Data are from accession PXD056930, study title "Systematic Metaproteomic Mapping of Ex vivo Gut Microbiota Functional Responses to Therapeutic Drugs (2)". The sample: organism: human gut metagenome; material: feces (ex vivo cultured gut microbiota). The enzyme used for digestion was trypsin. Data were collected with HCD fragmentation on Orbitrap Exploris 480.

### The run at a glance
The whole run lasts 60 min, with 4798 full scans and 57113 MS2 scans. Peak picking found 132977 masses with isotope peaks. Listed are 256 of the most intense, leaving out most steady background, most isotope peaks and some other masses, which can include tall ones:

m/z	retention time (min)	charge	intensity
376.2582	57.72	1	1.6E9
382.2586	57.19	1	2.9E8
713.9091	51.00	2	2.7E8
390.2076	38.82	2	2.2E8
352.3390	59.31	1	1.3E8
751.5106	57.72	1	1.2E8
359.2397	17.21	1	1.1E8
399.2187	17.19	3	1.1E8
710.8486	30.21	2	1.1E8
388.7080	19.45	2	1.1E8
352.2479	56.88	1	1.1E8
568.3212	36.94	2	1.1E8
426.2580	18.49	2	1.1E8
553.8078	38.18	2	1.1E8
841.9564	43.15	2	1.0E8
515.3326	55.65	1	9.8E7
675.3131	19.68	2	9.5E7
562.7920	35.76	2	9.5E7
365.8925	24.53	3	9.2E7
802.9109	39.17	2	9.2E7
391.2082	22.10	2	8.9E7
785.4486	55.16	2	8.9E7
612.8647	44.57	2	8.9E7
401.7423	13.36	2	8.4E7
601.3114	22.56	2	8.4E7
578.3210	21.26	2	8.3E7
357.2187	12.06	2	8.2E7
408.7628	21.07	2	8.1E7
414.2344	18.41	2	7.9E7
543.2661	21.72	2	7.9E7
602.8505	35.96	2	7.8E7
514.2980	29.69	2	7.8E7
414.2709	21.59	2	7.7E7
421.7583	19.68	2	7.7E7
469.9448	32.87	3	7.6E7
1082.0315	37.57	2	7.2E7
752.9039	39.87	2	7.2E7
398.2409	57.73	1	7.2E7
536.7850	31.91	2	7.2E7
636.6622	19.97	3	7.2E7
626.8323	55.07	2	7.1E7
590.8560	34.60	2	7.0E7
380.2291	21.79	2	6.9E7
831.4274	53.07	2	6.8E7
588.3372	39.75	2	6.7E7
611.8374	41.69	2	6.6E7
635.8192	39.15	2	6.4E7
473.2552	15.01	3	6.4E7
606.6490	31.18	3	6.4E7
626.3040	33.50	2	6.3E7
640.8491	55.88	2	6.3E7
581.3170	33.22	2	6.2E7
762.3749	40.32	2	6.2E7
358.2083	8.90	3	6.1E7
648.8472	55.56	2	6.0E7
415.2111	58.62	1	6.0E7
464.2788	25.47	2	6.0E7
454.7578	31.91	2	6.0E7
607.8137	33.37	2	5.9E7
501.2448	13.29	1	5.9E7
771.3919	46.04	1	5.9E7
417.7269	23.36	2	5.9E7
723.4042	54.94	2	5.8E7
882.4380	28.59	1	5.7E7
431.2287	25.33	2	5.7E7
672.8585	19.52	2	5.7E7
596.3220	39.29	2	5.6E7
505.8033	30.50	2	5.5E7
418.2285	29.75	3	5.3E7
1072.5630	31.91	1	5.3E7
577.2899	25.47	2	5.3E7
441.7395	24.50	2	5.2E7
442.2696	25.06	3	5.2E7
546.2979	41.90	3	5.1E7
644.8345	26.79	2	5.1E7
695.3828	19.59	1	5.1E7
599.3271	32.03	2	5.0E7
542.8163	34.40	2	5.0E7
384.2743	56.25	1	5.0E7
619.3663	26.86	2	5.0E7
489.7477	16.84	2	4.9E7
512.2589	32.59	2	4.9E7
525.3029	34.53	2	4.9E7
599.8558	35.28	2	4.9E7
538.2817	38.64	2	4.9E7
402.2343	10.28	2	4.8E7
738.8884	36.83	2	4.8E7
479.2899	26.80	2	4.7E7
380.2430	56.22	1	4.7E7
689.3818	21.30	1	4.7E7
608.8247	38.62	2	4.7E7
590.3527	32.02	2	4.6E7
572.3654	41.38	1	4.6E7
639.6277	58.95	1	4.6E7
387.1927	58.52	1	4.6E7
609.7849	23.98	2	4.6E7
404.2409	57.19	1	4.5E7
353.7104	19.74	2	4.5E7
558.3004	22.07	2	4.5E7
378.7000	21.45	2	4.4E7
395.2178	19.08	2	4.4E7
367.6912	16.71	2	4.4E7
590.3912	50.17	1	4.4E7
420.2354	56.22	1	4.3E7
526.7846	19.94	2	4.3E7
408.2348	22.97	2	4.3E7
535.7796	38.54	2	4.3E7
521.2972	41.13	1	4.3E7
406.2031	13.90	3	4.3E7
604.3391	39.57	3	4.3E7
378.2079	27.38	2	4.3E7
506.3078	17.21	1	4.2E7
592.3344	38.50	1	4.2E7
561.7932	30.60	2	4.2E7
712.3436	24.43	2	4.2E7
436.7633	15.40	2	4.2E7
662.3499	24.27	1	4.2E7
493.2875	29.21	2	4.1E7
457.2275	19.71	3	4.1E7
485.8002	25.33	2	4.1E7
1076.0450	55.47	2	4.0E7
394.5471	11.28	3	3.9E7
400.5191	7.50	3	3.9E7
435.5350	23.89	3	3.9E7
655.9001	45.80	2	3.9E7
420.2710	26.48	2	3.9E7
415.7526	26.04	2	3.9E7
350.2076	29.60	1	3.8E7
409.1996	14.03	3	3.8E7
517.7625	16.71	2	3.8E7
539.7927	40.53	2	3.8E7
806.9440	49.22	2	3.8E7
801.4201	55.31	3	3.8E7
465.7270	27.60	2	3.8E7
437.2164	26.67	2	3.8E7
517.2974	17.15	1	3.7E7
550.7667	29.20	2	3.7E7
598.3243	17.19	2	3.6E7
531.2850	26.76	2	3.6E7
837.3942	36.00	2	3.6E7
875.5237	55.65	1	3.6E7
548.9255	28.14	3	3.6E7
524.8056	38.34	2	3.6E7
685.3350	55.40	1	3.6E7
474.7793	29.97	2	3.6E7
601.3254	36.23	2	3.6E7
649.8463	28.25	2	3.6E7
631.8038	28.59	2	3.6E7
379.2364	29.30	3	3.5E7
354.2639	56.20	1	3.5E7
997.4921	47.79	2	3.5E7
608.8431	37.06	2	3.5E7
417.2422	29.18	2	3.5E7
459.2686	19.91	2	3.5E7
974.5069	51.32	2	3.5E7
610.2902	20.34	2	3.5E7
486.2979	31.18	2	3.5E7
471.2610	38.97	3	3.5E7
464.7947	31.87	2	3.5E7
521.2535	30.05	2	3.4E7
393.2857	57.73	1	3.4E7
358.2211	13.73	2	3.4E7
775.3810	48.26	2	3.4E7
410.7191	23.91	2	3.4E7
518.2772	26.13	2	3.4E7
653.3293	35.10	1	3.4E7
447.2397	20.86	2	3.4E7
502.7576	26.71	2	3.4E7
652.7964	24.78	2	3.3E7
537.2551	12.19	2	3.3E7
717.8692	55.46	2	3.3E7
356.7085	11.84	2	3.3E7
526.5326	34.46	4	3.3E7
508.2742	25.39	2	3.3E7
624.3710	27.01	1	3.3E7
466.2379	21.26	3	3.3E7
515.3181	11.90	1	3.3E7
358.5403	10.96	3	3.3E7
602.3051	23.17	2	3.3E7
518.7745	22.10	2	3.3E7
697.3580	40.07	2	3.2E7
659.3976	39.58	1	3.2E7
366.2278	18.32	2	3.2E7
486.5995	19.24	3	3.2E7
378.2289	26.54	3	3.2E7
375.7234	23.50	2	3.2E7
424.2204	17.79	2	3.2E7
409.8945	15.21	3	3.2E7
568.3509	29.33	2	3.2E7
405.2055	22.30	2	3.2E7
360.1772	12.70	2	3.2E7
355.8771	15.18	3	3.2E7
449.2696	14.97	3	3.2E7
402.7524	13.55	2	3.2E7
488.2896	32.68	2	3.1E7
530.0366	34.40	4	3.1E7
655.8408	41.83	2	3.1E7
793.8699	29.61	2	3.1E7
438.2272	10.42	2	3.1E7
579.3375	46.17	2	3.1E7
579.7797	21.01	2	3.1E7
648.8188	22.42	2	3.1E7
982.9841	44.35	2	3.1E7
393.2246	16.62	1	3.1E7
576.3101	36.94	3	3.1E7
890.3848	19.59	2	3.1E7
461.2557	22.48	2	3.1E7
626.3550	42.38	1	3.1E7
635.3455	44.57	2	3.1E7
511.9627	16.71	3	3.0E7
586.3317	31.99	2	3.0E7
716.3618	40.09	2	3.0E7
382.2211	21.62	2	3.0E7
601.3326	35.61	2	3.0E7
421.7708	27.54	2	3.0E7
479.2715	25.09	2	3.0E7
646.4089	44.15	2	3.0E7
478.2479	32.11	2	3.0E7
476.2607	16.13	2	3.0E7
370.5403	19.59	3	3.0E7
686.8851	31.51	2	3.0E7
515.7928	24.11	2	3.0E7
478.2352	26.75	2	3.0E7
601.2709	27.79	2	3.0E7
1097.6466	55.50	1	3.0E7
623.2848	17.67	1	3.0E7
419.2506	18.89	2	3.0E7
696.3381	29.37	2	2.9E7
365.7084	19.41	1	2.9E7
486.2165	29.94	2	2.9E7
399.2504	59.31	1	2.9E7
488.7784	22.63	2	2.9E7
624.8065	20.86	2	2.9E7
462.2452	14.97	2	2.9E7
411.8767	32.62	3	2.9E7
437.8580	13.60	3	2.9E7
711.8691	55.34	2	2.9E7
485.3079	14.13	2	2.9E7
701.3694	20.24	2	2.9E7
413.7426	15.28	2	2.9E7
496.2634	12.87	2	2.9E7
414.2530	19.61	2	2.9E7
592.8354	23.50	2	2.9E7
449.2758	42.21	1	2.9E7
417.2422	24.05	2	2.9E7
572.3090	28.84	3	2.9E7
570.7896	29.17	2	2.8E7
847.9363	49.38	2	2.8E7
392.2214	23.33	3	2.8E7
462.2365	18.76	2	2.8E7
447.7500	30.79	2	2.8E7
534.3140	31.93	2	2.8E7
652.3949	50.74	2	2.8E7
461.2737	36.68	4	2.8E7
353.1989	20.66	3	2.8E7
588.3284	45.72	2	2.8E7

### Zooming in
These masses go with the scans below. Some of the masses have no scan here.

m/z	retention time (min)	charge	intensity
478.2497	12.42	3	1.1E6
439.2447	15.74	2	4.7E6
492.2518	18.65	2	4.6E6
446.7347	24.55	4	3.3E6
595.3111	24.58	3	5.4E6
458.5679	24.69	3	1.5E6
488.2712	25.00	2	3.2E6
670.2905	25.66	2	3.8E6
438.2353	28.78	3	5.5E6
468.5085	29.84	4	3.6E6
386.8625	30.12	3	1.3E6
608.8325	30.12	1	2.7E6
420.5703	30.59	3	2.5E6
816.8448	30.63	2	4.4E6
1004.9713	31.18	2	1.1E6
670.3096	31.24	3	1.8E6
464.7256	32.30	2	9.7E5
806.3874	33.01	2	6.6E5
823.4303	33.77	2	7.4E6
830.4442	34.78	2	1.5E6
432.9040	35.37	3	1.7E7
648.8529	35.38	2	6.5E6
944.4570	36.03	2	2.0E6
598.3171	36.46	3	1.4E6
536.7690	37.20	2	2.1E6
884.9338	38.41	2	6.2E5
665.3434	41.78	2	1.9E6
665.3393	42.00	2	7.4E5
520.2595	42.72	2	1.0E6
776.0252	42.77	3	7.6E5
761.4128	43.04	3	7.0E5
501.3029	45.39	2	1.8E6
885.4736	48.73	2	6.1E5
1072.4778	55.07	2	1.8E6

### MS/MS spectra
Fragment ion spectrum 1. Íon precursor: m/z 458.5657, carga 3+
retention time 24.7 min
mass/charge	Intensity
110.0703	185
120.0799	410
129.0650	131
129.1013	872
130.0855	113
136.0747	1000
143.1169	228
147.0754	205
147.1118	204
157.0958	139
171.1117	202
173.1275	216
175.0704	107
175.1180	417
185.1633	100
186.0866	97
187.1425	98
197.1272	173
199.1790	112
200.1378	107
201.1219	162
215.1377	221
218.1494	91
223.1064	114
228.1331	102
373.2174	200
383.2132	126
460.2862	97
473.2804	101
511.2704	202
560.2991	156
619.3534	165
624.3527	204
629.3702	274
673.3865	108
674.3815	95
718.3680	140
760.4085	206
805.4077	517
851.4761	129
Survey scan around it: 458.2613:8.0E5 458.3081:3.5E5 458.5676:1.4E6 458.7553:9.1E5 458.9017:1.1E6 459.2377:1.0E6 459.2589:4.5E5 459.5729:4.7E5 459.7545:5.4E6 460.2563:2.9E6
Ions assigned: 175.1180 y1 +R, 383.2132 y3 +HA, 511.2704 y4 +Q, 624.3527 y5 +L, 851.4761 y7 +NL, 175.0704 b2 +SS, 147.0754 a2, 110.0703 imm. H, 136.0747 imm. Y
Sequence: SSYGQNLLQHAR
How sure: highly likely

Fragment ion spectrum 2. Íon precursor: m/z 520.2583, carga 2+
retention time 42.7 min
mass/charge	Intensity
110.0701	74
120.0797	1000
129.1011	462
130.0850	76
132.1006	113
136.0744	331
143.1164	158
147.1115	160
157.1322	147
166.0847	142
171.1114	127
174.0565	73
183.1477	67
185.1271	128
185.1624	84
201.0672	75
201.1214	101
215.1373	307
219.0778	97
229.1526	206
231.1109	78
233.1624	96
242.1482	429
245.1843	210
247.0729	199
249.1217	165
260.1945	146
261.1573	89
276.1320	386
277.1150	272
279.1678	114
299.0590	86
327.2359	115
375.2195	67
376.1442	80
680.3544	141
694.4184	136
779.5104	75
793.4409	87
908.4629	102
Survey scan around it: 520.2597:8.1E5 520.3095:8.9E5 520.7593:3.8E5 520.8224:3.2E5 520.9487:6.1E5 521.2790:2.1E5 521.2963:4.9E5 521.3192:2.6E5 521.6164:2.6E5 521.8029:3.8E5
Ions assigned: 147.1115 y1 +K, 260.1945 y2 +L, 375.2195 y3 +D, 680.3544 y6 +SAF, 793.4409 y7 +L, 908.4629 y8 +D, 247.0729 b2 +MD, 129.1011 y1-H2O, 130.0850 y1-NH3, 219.0778 a2, 120.0797 imm. F
Sequence: MDLSAFDLK
How sure: almost certain

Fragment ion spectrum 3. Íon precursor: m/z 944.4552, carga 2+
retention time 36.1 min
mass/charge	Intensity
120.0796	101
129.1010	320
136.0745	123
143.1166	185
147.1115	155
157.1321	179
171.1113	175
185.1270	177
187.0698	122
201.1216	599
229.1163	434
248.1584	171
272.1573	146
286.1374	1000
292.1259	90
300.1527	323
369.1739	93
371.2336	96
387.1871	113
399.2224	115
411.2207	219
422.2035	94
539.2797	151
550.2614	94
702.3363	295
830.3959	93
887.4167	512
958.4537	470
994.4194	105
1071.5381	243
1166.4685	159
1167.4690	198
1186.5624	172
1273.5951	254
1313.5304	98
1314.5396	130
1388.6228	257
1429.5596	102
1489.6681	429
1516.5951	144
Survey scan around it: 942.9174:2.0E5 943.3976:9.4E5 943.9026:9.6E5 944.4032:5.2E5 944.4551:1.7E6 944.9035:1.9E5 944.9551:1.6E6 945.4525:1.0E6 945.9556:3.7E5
Ions assigned: 147.1115 y1 +K, 248.1584 y2 +T, 411.2207 y3 +Y, 539.2797 y4 +Q, 830.3959 y6 +QY, 887.4167 y7 +G, 958.4537 y8 +A, 1071.5381 y9 +L, 1273.5951 y11 +SD, 1388.6228 y12 +D, 1489.6681 y13 +T, 229.1163 b2 +DI, 286.1374 b3 +G, 399.2224 b4 +L, 129.1010 y1-H2O, 201.1216 a2, 143.1166 IG-CO internal, 157.1321 LA-CO internal, 171.1113 IG internal, 185.1270 LA internal, 272.1573 GLT internal, 292.1259 QY internal, 300.1527 DLA internal, 387.1871 GLTD internal, 136.0745 imm. Y
Sequence: DIGLTDSDLAGQYQYTK
How sure: almost certain

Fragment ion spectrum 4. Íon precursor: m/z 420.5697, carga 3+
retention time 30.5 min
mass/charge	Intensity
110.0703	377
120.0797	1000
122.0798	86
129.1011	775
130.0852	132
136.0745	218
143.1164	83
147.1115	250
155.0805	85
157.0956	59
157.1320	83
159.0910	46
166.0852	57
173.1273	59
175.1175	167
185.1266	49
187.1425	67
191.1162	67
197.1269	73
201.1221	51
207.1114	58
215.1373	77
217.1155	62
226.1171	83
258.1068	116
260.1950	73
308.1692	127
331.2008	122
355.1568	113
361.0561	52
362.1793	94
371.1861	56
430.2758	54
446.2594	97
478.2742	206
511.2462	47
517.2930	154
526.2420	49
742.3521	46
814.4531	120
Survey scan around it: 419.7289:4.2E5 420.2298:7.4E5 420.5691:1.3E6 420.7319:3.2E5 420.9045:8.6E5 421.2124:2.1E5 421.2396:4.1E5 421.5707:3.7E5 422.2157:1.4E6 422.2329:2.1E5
Ions assigned: 147.1115 y1 +K, 260.1950 y2 +I, 446.2594 y4 +DA, 517.2930 y5 +A, 814.4531 b8, 129.1011 y1-H2O, 130.0852 y1-NH3, 207.1114 b4-NH3²⁺, 226.1171 PGA internal, 258.1068 GAE internal, 355.1568 PGAE internal, 120.0797 imm. F
Sequence: FKPGAELADAIK
How sure: highly likely

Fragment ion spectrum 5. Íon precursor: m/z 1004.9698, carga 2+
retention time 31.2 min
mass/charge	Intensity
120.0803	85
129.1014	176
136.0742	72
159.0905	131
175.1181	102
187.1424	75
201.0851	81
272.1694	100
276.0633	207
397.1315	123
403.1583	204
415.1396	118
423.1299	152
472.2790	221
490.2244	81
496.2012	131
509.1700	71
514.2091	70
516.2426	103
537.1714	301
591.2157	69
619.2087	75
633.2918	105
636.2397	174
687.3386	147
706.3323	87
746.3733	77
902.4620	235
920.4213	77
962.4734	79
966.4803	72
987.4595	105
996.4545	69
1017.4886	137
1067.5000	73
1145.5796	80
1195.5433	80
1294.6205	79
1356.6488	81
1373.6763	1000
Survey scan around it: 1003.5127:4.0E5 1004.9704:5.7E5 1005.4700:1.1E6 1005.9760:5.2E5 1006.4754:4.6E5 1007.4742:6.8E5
Ions assigned: 175.1181 y1 +R, 633.2918 y5, 746.3733 y6 +I, 902.4620 y8 +GV, 1017.4886 y9 +D, 1145.5796 y10 +K, 1373.6763 y12 +PM, 687.3386 y12²⁺, 276.0633 b2 +C(cam)D, 423.1299 b3 +F, 537.1714 b4 +N, 636.2397 b5 +V, 1356.6488 y12-NH3, 619.2087 b5-NH3, 120.0803 imm. F
Sequence: C(cam)DFNVPMKDGVITNENR
How sure: almost certain

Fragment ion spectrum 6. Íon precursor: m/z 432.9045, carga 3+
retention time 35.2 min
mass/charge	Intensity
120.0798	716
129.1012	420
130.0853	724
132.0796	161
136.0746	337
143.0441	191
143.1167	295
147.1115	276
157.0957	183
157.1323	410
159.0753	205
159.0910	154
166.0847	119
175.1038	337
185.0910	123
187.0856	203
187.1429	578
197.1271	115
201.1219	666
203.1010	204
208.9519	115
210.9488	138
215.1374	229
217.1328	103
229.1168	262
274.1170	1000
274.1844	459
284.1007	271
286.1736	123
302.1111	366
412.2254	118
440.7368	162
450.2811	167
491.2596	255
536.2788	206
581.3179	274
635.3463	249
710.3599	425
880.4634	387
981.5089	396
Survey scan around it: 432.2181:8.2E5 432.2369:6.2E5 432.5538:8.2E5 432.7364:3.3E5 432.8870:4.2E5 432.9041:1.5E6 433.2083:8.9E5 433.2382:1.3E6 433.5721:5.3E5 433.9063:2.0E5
Ions assigned: 147.1115 y1 +K, 450.2811 y3 +FR, 581.3179 y4 +M, 710.3599 y5 +E, 412.2254 y6²⁺ +L, 880.4634 y7 +G, 440.7368 y7²⁺, 981.5089 y8 +T, 491.2596 y8²⁺, 203.1010 b2 +TT, 129.1012 y1-H2O, 130.0853 y1-NH3, 217.1328 y3-NH3²⁺, 185.0910 b2-H2O, 175.1038 a2, 120.0798 imm. F
Sequence: TTITGLEMFRK
How sure: almost certain

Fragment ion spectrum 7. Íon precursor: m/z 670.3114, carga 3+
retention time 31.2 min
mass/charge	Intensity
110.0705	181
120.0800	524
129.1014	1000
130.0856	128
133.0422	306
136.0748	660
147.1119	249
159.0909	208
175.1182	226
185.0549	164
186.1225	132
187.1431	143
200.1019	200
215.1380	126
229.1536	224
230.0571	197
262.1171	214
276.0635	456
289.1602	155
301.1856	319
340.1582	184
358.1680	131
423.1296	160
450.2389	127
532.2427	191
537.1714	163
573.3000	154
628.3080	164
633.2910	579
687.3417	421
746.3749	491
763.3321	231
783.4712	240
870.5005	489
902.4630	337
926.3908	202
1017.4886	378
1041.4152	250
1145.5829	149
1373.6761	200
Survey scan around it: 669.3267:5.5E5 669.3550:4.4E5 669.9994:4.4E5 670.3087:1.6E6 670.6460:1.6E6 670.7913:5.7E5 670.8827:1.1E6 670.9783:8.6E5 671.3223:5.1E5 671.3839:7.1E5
The same neutral mass as scan 5, in a different charge state and at about the same time. The peaks in common include scan 5's y1, y5, y6, y8, y9, y10, y12 and y12²⁺.
Ions assigned: 175.1182 y1 +R, 289.1602 y2 +N, 532.2427 y4 +NE, 633.2910 y5 +T, 746.3749 y6 +I, 902.4630 y8 +GV, 1017.4886 y9 +D, 1145.5829 y10 +K, 573.3000 y10²⁺, 1373.6761 y12 +PM, 687.3417 y12²⁺, 276.0635 b2 +C(cam)D, 423.1296 b3 +F, 537.1714 b4 +N, 133.0422 a1, 187.1431 IT-CO internal, 215.1380 IT internal, 262.1171 FN internal, 628.3080 PMKDGV internal, 120.0800 imm. F
Sequence: C(cam)DFNVPMKDGVITNENR
How sure: almost certain

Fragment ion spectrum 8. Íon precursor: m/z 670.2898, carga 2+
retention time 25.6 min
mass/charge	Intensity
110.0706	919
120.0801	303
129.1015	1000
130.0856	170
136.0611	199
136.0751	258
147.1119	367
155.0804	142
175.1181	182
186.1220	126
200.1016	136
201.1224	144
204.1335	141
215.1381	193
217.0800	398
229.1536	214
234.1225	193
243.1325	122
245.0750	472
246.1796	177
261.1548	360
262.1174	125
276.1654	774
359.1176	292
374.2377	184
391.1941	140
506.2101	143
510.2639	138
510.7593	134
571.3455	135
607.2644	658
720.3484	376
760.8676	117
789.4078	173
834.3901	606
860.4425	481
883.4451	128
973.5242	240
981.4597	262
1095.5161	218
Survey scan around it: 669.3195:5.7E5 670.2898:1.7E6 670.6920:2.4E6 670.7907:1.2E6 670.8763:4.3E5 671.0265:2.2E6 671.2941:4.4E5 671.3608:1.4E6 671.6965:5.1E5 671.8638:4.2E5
Ions assigned: 175.1181 y1 +R, 276.1654 y2 +T, 391.1941 y3 +D, 607.2644 y5 +TD, 720.3484 y6 +I, 834.3901 y7 +N, 981.4597 y8 +F, 245.0750 b2 +DE, 359.1176 b3 +N, 217.0800 a2, 215.1381 IT internal, 234.1225 NF-CO internal, 262.1174 NF internal, 120.0801 imm. F
Sequence: DENFNITDDTR
How sure: almost certain

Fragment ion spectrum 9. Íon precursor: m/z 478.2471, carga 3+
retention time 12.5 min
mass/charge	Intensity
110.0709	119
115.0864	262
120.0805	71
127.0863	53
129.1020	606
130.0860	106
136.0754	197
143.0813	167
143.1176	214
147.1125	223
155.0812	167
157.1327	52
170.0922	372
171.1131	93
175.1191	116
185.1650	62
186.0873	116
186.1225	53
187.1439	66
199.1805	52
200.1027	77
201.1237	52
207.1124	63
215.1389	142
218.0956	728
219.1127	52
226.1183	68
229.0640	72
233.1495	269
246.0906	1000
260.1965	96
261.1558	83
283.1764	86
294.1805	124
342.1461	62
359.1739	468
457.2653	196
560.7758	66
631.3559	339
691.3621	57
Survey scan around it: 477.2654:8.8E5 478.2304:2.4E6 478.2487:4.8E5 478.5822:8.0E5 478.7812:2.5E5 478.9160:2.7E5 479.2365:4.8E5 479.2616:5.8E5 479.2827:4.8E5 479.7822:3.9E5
Ions assigned: 147.1125 y1 +K, 261.1558 y2 +N, 691.3621 y6, 560.7758 y10²⁺, 143.0813 b2 +AA, 200.1027 b3 +G, 129.1020 y1-H2O, 130.0860 y1-NH3, 115.0864 a2
Sequence: AAGIADDKTEVTNK
How sure: highly likely

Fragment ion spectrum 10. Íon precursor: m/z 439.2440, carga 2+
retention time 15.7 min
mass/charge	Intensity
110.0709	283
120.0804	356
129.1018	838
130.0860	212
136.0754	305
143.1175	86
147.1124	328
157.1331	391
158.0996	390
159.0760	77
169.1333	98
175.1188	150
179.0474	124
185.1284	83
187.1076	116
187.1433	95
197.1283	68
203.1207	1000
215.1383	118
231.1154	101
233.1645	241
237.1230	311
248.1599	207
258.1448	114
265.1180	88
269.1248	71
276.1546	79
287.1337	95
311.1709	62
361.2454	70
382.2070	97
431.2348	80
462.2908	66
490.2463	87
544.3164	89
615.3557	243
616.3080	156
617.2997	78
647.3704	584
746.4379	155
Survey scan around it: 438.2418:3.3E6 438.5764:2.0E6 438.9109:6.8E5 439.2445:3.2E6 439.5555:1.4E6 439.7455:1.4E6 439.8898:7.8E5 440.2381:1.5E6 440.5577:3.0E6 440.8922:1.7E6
Ions assigned: 147.1124 y1 +K, 248.1599 y2 +T, 361.2454 y3 +L, 462.2908 y4 +T, 647.3704 y7 +GGA, 746.4379 y8 +V, 231.1154 b2 +MV, 129.1018 y1-H2O, 130.0860 y1-NH3, 203.1207 a2, 287.1337 GGAT internal
Sequence: MVGGATLTK
How sure: almost certain

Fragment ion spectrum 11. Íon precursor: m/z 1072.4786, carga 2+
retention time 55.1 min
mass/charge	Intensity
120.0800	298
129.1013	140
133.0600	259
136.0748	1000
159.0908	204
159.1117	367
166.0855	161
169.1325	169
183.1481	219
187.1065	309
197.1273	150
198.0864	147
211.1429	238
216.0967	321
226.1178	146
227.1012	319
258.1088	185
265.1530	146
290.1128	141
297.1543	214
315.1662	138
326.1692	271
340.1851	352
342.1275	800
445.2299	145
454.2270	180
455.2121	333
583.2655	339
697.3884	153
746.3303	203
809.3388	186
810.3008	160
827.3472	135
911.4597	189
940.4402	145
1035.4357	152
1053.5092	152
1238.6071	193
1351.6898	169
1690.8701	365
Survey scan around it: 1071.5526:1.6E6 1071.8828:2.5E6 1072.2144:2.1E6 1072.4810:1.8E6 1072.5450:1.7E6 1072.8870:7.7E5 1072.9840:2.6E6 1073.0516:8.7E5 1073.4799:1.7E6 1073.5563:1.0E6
Ions assigned: 166.0855 y1 +F, 265.1530 y2 +V, 216.0967 b2 +NT, 315.1662 b3 +V, 827.3472 b7, 198.0864 b2-H2O, 297.1543 b3-H2O, 809.3388 b7-H2O, 326.1692 PVE internal, 454.2270 PVEQ internal, 583.2655 PVEQE internal, 746.3303 PVEQEY internal, 120.0800 imm. F, 136.0748 imm. Y
Sequence: NTVSDYFPVEQEYGYSVF
How sure: highly likely

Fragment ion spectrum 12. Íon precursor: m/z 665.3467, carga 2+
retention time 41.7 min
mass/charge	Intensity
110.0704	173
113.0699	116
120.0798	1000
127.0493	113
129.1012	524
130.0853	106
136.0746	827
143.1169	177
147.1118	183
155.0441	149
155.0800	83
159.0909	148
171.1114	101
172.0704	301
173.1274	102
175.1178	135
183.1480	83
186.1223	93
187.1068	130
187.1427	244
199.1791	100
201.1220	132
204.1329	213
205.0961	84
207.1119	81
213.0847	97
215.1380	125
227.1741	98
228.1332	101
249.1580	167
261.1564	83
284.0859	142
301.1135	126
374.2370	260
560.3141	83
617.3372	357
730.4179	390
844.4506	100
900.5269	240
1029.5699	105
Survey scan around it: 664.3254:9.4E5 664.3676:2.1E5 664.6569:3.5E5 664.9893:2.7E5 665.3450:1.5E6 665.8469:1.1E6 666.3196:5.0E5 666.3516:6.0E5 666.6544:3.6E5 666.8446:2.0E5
Ions assigned: 147.1118 y1 +K, 204.1329 y2 +G, 374.2370 y4 +GL, 560.3141 y5 +W, 617.3372 y6 +G, 730.4179 y7 +I, 900.5269 y9 +GI, 1029.5699 y10 +E, 172.0704 b2 +GN, 301.1135 b3 +E, 129.1012 y1-H2O, 130.0853 y1-NH3, 186.1223 y2-H2O, 187.1068 y2-NH3, 155.0441 b2-NH3, 284.0859 b3-NH3, 228.1332 GLG internal, 159.0909 imm. W
Sequence: GNEEGIIGWGLGK
How sure: almost certain

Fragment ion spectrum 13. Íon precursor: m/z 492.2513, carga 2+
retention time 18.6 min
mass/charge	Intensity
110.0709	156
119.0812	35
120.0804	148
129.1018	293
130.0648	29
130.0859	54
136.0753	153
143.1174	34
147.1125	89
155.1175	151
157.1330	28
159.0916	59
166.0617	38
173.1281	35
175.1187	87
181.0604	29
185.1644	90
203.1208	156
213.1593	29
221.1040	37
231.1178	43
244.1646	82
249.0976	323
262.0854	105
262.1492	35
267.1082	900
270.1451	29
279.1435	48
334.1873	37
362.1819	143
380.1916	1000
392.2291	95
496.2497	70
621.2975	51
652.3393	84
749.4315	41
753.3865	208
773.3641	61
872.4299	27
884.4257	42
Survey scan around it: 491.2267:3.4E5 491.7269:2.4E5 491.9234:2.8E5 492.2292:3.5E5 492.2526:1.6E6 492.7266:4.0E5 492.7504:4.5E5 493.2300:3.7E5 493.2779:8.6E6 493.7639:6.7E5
Ions assigned: 175.1187 y1 +R, 496.2497 y4 +YTG, 652.3393 y6 +GV, 753.3865 y7 +T, 884.4257 y8 +M, 231.1178 b2 +VM, 203.1208 a2, 136.0753 imm. Y
Sequence: VMTGVYTGR
How sure: highly likely

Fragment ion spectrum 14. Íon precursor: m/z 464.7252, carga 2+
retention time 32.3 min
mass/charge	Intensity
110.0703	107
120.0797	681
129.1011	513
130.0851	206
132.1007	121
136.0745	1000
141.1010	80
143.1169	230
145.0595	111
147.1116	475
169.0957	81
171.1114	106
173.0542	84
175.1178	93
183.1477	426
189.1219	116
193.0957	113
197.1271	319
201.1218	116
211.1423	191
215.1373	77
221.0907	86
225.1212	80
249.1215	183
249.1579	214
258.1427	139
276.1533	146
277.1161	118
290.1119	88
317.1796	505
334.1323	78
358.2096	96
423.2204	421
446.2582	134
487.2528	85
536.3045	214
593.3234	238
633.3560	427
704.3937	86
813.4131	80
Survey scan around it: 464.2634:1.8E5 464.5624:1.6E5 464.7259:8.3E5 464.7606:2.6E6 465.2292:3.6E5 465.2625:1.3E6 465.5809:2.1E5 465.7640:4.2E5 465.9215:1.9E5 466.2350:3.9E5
Ions assigned: 147.1116 y1 +K, 446.2582 y4 +EVA, 593.3234 y5 +F, 813.4131 y7 +GY, 173.0542 b2 +DG, 129.1011 y1-H2O, 130.0851 y1-NH3, 201.1218 y2-NH3, 145.0595 a2, 120.0797 imm. F, 136.0745 imm. Y
Sequence: DGYFEVAK
How sure: highly likely

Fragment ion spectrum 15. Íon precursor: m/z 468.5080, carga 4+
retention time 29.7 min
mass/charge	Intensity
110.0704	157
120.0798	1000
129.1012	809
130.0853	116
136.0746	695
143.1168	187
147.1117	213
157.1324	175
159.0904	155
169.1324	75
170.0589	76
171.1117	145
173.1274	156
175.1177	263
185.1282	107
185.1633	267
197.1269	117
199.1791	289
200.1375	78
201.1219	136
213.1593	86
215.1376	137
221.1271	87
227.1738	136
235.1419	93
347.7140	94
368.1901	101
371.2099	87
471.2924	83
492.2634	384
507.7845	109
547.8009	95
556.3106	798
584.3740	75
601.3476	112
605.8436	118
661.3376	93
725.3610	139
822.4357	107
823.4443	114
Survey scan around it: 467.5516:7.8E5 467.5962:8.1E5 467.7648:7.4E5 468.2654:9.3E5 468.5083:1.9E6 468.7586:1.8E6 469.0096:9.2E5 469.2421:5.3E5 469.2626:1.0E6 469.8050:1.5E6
Ions assigned: 147.1117 y1 +K, 507.7845 y8²⁺, 556.3106 y9²⁺ +P, 371.2099 y9³⁺, 605.8436 y10²⁺ +V, 130.0853 y1-NH3, 547.8009 y9-NH3²⁺, 368.1901 b5-H2O, 129.1012 a2, 169.1324 VP-CO internal, 197.1269 VP internal, 120.0798 imm. F
Sequence: VGGATFQVPTEIRPDRK
How sure: highly likely

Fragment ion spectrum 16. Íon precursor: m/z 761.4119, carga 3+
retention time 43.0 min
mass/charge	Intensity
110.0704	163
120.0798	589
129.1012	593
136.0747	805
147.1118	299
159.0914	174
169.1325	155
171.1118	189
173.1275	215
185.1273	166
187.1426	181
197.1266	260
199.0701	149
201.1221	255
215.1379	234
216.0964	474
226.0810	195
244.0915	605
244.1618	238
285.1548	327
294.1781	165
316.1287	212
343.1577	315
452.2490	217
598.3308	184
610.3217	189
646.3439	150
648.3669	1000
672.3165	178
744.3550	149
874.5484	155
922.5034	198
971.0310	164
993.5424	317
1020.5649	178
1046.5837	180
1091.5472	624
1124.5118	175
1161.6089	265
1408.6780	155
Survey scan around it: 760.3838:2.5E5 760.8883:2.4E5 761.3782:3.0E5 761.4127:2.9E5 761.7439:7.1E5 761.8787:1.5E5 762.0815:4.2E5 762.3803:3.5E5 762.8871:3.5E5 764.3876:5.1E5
Ions assigned: 147.1118 y1 +K, 294.1781 y2 +F, 452.2490 y4 +SA, 648.3669 y6 +PV, 1046.5837 y10, 1161.6089 y11 +D, 244.0915 b2 +NE, 343.1577 b3 +V, 598.3308 b5 +VR, 922.5034 b8 +PIN, 993.5424 b9 +A, 1408.6780 b13, 129.1012 y1-H2O, 226.0810 b2-H2O, 216.0964 a2, 169.1325 PV-CO internal, 197.1266 PV internal, 120.0798 imm. F
Sequence: NEVVRPINAQDGDLLPVSAFK
How sure: almost certain

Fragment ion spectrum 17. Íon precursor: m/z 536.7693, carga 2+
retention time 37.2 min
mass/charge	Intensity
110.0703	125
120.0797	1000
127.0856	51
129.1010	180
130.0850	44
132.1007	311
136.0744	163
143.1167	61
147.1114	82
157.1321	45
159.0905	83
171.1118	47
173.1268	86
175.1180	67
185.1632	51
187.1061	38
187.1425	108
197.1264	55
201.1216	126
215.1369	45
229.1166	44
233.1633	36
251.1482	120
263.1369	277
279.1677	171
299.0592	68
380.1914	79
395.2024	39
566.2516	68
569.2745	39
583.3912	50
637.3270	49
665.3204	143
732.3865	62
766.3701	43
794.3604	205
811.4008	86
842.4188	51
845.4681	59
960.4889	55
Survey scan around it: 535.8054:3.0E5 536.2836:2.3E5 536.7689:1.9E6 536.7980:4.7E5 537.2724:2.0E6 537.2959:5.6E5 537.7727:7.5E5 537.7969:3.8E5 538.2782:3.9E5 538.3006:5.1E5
Ions assigned: 132.1007 y1 +L, 279.1677 y2 +F, 251.1482 b2 +LH, 380.1914 b3 +E, 566.2516 b5 +EG, 665.3204 b6 +V, 794.3604 b7 +E, 637.3270 a6, 766.3701 a7, 201.1216 VE-CO internal, 229.1166 VE internal, 110.0703 imm. H, 120.0797 imm. F
Sequence: LHEEGVEFL
How sure: almost certain

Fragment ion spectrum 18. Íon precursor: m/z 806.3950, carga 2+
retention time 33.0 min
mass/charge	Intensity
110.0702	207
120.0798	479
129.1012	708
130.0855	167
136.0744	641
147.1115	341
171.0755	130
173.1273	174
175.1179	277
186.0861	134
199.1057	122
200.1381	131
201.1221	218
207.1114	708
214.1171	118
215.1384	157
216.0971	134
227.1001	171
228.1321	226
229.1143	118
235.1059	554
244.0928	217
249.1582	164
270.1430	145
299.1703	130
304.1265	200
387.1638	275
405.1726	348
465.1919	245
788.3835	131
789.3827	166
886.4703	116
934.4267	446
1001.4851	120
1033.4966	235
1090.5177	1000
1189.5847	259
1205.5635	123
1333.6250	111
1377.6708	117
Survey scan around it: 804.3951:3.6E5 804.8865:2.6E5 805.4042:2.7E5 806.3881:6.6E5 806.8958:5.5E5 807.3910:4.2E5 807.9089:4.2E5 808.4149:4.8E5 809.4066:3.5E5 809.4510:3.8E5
Ions assigned: 147.1115 y1 +K, 934.4267 y8, 1033.4966 y9 +V, 1090.5177 y10 +G, 1189.5847 y11 +V, 1377.6708 y13 +ST, 235.1059 b2 +SF, 129.1012 y1-H2O, 130.0855 y1-NH3, 304.1265 b3-H2O, 405.1726 b4-H2O, 207.1114 a2, 173.1273 TV-CO internal, 201.1221 TV internal, 229.1143 VE internal, 120.0798 imm. F
Sequence: SFSTVGVESEDDLVK
How sure: highly likely

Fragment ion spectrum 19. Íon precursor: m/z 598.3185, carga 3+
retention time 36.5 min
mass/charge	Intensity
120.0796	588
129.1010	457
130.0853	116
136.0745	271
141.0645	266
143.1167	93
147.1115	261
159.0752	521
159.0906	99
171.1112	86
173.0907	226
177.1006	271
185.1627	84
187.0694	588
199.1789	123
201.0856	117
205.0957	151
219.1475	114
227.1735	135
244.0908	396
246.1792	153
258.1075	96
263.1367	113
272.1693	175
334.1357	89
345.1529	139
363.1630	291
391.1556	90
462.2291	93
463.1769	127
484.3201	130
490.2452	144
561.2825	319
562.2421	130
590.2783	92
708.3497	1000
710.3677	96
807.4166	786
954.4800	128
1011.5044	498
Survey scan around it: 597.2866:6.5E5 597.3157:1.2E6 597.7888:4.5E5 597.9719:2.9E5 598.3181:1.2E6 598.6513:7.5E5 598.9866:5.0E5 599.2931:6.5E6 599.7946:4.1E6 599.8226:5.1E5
Ions assigned: 147.1115 y1 +K, 201.0856 b2 +AE, 258.1075 b3 +G, 129.1010 y1-H2O, 130.0853 y1-NH3, 710.3677 y12-NH3²⁺, 708.3497 b13-NH3²⁺, 173.0907 a2, 136.0745 imm. Y
Sequence: AEGVQEIDYKDIATLK
How sure: less likely

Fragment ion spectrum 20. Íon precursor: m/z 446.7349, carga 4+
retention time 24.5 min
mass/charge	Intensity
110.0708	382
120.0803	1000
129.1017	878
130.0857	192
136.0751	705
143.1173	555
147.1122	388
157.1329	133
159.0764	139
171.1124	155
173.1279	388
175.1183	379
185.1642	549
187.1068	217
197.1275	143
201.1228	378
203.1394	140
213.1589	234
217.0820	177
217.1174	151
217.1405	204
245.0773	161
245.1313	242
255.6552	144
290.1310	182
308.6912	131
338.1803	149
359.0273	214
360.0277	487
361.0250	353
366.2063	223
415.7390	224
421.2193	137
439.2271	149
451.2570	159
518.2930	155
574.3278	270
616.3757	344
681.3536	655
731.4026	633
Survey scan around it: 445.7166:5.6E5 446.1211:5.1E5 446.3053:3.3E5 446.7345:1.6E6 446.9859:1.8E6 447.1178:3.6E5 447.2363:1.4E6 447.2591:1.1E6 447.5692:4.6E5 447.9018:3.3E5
Ions assigned: 175.1183 y1 +R, 616.3757 y5, 308.6912 y5²⁺, 731.4026 y6 +D, 366.2063 y6²⁺, 415.7390 y7²⁺ +V, 451.2570 y8²⁺ +A, 201.1228 b2 +TV, 338.1803 b3 +H, 439.2271 b4 +T, 421.2193 b4-H2O, 173.1279 a2, 110.0708 imm. H
Sequence: TVHTVTDEAVDAELKR
How sure: almost certain

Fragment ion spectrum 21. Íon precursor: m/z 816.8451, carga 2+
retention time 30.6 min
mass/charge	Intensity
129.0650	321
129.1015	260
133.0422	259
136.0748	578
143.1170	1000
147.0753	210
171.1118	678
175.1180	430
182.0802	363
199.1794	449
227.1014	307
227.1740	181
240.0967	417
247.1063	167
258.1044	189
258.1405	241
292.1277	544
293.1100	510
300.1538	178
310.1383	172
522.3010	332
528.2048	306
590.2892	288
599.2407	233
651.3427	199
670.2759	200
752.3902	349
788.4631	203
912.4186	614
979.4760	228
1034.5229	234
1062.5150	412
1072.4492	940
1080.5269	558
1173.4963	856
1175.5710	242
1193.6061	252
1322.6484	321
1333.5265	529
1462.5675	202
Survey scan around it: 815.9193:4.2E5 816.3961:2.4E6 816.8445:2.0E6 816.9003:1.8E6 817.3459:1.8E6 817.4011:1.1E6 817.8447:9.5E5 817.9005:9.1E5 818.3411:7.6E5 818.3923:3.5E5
Ions assigned: 175.1180 y1 +R, 522.3010 y4 +SFI, 651.3427 y5 +E, 752.3902 y6 +T, 912.4186 y7 +C(cam), 1072.4492 y8 +C(cam), 1173.4963 y9 +T, 1333.5265 y10 +C(cam), 1462.5675 y11 +E, 171.1118 b2 +GL, 300.1538 b3 +E, 143.1170 a2, 133.0422 imm. C(cam)
Sequence: GLEC(cam)TC(cam)C(cam)TESFIR
How sure: almost certain

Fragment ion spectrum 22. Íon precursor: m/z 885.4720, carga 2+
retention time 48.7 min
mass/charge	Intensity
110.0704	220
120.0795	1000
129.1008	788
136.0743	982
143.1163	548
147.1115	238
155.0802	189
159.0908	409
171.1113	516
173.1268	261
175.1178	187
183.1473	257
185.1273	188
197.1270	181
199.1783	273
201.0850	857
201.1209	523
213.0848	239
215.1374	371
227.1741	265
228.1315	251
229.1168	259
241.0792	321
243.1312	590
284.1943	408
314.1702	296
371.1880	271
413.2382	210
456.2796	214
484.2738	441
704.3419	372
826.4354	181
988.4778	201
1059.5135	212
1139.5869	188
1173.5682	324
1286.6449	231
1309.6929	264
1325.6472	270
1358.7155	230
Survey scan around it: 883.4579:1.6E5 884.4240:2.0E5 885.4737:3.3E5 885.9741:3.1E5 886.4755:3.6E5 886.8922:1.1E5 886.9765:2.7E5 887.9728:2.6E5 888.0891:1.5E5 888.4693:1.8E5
Ions assigned: 704.3419 y6, 988.4778 y9 +NGI, 1059.5135 y10 +A, 1173.5682 y11 +N, 1286.6449 y12 +L, 171.1113 b2 +GI, 284.1943 b3 +I, 413.2382 b4 +E, 484.2738 b5 +A, 1309.6929 b13, 201.0850 y2-H2O, 143.1163 a2, 456.2796 a5, 314.1702 IEA internal
Sequence: GIIEALNANGIKDIEEA
How sure: almost certain

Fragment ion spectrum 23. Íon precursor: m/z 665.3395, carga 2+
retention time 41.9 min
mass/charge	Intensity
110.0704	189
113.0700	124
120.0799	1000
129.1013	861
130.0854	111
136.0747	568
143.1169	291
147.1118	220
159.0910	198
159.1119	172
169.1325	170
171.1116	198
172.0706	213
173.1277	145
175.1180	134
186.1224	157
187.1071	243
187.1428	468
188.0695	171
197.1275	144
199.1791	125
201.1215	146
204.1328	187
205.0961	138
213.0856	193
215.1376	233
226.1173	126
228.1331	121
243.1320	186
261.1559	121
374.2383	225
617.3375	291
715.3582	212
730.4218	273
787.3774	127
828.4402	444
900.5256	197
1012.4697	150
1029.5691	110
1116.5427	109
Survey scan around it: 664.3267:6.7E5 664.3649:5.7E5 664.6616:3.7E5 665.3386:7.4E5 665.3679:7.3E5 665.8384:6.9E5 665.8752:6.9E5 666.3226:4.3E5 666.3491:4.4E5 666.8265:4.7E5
The same precursor as scan 12 and at about the same time. Recurring here: that scan's b2, y1, y2, y4, y6, y7, y9 and y10.
Ions assigned: 147.1118 y1 +K, 204.1328 y2 +G, 374.2383 y4 +GL, 617.3375 y6 +GW, 730.4218 y7 +I, 900.5256 y9 +GI, 1029.5691 y10 +E, 172.0706 b2 +GN, 129.1013 y1-H2O, 130.0854 y1-NH3, 186.1224 y2-H2O, 187.1071 y2-NH3, 228.1331 GLG internal, 159.0910 imm. W
Sequence: GNEEGIIGWGLGK
How sure: almost certain

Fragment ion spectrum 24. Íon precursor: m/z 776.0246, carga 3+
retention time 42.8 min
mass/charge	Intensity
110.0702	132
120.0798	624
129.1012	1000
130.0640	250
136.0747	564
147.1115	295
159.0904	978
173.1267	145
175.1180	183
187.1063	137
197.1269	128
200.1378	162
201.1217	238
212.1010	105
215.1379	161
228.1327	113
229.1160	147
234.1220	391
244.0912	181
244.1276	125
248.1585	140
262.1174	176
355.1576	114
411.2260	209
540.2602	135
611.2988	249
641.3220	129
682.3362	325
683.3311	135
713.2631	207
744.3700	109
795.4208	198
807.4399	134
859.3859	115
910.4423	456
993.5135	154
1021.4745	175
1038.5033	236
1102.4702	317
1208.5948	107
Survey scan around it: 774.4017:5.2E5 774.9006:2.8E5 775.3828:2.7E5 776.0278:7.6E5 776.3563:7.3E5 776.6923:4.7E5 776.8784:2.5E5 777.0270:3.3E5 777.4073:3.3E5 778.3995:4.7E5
Ions assigned: 147.1115 y1 +K, 248.1585 y2 +T, 411.2260 y3 +Y, 540.2602 y4 +E, 611.2988 y5 +A, 682.3362 y6 +A, 795.4208 y7 +L, 910.4423 y8 +D, 1038.5033 y9 +Q, 262.1174 b2 +NF, 744.3700 b6, 859.3859 b7 +D, 1102.4702 b9 +QD, 129.1012 y1-H2O, 1021.4745 y9-NH3, 234.1220 a2, 201.1217 DL-CO internal, 229.1160 DL internal, 244.0912 QD internal, 355.1576 PEQ internal, 713.2631 PEQDQD internal, 120.0798 imm. F, 136.0747 imm. Y, 159.0904 imm. W
Sequence: NFKPEQDQDWQDLAAEYTK
How sure: almost certain

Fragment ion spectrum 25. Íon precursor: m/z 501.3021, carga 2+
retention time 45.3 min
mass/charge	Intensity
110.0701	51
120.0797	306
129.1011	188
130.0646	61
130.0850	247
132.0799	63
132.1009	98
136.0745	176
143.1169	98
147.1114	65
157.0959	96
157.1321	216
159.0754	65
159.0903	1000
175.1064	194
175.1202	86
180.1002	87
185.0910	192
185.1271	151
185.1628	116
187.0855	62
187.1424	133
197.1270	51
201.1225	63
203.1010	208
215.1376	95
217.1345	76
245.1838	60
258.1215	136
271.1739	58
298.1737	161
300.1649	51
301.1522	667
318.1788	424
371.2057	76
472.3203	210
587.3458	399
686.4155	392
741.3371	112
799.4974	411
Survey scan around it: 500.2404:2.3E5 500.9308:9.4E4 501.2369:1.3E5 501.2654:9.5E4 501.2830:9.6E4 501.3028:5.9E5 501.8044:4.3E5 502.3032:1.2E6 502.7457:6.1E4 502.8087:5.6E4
Ions assigned: 175.1202 y1 +R, 472.3203 y4 +ALL, 587.3458 y5 +D, 686.4155 y6 +V, 799.4974 y7 +L, 203.1010 b2 +TT, 271.1739 y2-NH3, 185.0910 b2-H2O, 298.1737 b3-H2O, 175.1064 a2
Sequence: TTLVDALLR
How sure: almost certain

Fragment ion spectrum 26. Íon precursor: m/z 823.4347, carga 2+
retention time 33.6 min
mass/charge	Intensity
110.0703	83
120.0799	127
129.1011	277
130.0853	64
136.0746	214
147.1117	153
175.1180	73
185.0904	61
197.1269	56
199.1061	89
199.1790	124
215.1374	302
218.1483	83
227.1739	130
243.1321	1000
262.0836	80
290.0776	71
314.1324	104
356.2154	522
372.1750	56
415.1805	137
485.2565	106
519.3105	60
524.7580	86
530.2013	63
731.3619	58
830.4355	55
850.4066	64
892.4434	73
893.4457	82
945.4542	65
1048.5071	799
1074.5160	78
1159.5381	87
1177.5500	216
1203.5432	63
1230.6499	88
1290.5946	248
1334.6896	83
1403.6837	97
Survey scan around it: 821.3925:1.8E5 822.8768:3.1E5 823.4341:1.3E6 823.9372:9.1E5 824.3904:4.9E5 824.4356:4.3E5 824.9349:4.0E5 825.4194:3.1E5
Ions assigned: 147.1117 y1 +K, 218.1483 y2 +A, 519.3105 y5 +STI, 850.4066 y8 +SED, 1048.5071 y10 +PT, 524.7580 y10²⁺, 1177.5500 y11 +E, 243.1321 b2 +IE, 356.2154 b3 +L, 129.1011 y1-H2O, 130.0853 y1-NH3, 1159.5381 y11-H2O, 215.1374 a2, 199.1061 PT internal, 199.1790 LL-CO internal, 227.1739 LL internal, 415.1805 EPTS internal, 485.2565 ELLE internal, 530.2013 PTSED internal
Sequence: IELLEPTSEDSTIAK
How sure: almost certain

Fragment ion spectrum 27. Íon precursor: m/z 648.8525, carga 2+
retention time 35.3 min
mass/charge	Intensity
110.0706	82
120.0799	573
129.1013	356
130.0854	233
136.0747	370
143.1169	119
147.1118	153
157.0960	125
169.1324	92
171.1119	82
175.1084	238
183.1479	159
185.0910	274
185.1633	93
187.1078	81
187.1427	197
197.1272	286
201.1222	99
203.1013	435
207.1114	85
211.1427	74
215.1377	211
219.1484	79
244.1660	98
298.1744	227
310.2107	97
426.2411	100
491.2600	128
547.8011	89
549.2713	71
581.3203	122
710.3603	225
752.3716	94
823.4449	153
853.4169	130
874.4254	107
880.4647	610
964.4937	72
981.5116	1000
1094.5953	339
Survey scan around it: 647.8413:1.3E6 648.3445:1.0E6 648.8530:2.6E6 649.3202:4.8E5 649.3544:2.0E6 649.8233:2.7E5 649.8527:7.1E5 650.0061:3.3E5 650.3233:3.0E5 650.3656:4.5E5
The same neutral mass as scan 6, at another charge and at about the same time. Shared peaks include scan 6's b2, y1, y4, y5, y7, y8 and y8²⁺.
Ions assigned: 147.1118 y1 +K, 581.3203 y4 +MFR, 710.3603 y5 +E, 823.4449 y6 +L, 880.4647 y7 +G, 981.5116 y8 +T, 491.2600 y8²⁺, 1094.5953 y9 +I, 547.8011 y9²⁺, 203.1013 b2 +TT, 129.1013 y1-H2O, 130.0854 y1-NH3, 964.4937 y8-NH3, 185.0910 b2-H2O, 298.1744 b3-H2O, 175.1084 a2, 143.1169 GL-CO internal, 171.1119 GL internal, 187.1427 TI-CO internal, 197.1272 TI-H2O internal, 215.1377 TI internal, 120.0799 imm. F
Sequence: TTITGLEMFRK
How sure: almost certain

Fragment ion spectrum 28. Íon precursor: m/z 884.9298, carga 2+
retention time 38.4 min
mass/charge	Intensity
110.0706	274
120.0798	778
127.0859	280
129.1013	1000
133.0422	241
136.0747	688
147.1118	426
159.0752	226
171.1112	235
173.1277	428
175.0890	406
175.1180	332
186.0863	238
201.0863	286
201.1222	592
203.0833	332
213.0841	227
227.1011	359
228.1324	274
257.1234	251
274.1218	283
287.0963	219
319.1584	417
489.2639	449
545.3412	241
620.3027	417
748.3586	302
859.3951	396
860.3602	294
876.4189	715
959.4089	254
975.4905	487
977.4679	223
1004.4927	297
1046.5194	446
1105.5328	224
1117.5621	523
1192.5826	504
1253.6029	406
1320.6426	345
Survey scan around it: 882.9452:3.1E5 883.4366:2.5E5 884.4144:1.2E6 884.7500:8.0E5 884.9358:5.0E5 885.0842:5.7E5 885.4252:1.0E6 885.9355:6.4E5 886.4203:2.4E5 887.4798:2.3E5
Ions assigned: 175.1180 y1 +R, 545.3412 y5, 1004.4927 y10, 1105.5328 y11 +T, 1192.5826 y12 +S, 1320.6426 y14 +GA, 201.1222 b2 +SI, 173.1277 a2, 876.4189 precursor-NH3²⁺, 120.0798 imm. F
Sequence: SIFTGASTGDATDGILSR
How sure: highly likely

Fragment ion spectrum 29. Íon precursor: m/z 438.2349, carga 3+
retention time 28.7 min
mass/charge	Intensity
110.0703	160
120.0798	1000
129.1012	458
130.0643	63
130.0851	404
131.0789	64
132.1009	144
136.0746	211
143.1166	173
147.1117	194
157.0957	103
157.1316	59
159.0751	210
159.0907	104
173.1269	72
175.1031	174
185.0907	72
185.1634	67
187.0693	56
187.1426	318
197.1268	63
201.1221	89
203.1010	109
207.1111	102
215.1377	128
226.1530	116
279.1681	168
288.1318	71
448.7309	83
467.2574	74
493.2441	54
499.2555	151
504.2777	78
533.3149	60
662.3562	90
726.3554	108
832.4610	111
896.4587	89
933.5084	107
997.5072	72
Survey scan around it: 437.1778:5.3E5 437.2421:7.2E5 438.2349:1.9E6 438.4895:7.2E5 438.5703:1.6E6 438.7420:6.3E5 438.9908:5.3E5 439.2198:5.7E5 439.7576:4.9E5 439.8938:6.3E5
Relative to scan 6, this peptide measures about 15.99 Da heavier. Shared peaks include scan 6's b2 and y1. Shifted by that mass, divided by the ion's charge: scan 6's y5 to 726.3554, y7 to 896.4587, y7²⁺ to 448.7309, y8 to 997.5072, y8²⁺ to 499.2555.
Ions assigned: 147.1117 y1 +K, 726.3554 y5, 896.4587 y7 +GL, 448.7309 y7²⁺, 997.5072 y8 +T, 499.2555 y8²⁺, 203.1010 b2 +TT, 129.1012 y1-H2O, 130.0851 y1-NH3, 533.3149 y4-CH4SO, 662.3562 y5-CH4SO, 832.4610 y7-CH4SO, 933.5084 y8-CH4SO, 467.2574 y8-CH4SO²⁺, 185.0907 b2-H2O, 120.0798 imm. F
Sequence: TTITGLEM(ox)FRK
How sure: almost certain

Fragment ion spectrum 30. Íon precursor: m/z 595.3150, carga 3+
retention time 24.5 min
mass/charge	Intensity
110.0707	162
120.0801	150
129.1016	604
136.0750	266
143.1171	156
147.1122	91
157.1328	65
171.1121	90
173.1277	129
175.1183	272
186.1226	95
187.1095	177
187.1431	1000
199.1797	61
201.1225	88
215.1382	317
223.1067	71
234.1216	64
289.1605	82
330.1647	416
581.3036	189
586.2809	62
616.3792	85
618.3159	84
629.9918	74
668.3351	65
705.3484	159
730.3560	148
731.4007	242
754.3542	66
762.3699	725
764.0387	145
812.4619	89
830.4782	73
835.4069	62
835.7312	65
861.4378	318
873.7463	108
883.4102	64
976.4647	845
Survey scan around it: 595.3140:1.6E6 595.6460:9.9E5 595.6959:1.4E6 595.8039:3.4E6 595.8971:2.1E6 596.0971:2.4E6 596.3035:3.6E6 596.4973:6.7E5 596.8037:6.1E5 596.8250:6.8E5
The same neutral mass as scan 20, in a different charge state and at about the same time. Shared peaks include scan 20's b2, y1, y5 and y6.
Ions assigned: 175.1183 y1 +R, 616.3792 y5, 731.4007 y6 +D, 830.4782 y7 +V, 201.1225 b2 +TV, 883.4102 b8, 812.4619 y7-H2O, 173.1277 a2, 110.0707 imm. H
Sequence: TVHTVTDEAVDAELKR
How sure: highly likely

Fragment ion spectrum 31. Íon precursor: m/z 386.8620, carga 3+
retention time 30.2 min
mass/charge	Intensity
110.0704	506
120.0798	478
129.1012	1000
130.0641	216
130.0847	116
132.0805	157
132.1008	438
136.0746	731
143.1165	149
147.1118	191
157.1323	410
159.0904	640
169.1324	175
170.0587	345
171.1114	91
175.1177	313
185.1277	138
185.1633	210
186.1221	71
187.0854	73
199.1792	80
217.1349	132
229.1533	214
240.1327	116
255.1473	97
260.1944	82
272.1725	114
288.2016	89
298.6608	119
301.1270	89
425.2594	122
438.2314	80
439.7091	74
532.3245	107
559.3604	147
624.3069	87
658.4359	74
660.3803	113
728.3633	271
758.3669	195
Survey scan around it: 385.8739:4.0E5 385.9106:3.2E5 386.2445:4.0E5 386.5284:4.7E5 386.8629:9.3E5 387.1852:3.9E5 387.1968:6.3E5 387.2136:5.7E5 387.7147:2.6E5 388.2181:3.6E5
Ions assigned: 175.1177 y1 +R, 288.2016 y2 +L, 425.2594 y3 +H, 728.3633 y6 +STD, 624.3069 y5-NH3, 272.1725 a2, 110.0704 imm. H, 159.0904 imm. W
Sequence: WLMSTDHLR
How sure: almost certain

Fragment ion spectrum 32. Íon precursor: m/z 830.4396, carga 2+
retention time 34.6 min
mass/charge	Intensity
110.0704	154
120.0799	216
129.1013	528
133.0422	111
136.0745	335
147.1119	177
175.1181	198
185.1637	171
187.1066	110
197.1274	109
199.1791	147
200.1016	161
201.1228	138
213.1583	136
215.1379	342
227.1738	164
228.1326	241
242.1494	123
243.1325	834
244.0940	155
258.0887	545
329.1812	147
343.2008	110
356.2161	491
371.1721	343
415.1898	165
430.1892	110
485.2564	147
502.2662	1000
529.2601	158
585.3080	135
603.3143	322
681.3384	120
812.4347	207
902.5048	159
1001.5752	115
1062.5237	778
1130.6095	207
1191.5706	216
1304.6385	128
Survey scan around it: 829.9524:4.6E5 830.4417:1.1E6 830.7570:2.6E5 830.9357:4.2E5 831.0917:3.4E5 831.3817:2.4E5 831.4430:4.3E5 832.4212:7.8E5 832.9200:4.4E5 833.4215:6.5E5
Ions assigned: 147.1119 y1 +K, 1062.5237 y10, 1191.5706 y11 +E, 1304.6385 y12 +L, 243.1325 b2 +IE, 356.2161 b3 +L, 129.1013 y1-H2O, 201.1228 y2-NH3, 215.1379 a2, 485.2564 ELLE internal
Sequence: IELLEPTSED(me)STIAK
How sure: less likely
Other candidates: IELLEPTSE(me)DSTIAK - less likely
The doubt is over which residue is modified.

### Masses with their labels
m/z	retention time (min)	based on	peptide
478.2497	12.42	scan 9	AAGIADDKTEVTNK
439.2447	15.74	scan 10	MVGGATLTK
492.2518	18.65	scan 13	VMTGVYTGR
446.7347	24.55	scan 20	TVHTVTDEAVDAELKR
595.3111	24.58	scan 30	TVHTVTDEAVDAELKR
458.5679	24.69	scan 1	SSYGQNLLQHAR
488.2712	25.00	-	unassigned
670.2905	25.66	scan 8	DENFNITDDTR
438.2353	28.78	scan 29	TTITGLEM(ox)FRK
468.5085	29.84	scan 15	VGGATFQVPTEIRPDRK
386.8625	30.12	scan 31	WLMSTDHLR
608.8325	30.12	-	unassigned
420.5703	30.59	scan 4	FKPGAELADAIK
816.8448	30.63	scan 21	GLEC(cam)TC(cam)C(cam)TESFIR
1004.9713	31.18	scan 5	C(cam)DFNVPMKDGVITNENR
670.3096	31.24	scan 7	C(cam)DFNVPMKDGVITNENR
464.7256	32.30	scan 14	DGYFEVAK
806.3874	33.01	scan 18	SFSTVGVESEDDLVK
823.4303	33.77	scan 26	IELLEPTSEDSTIAK
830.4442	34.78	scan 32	IELLEPTSED(me)STIAK (only a guess)
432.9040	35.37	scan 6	TTITGLEMFRK
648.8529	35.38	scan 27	TTITGLEMFRK
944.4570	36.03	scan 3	DIGLTDSDLAGQYQYTK
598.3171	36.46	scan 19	AEGVQEIDYKDIATLK (only a guess)
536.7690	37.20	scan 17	LHEEGVEFL
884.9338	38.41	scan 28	SIFTGASTGDATDGILSR
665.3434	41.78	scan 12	GNEEGIIGWGLGK
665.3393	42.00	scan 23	GNEEGIIGWGLGK
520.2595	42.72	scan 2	MDLSAFDLK
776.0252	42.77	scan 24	NFKPEQDQDWQDLAAEYTK
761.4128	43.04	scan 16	NEVVRPINAQDGDLLPVSAFK
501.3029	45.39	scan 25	TTLVDALLR
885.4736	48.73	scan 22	GIIEALNANGIKDIEEA
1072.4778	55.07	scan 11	NTVSDYFPVEQEYGYSVF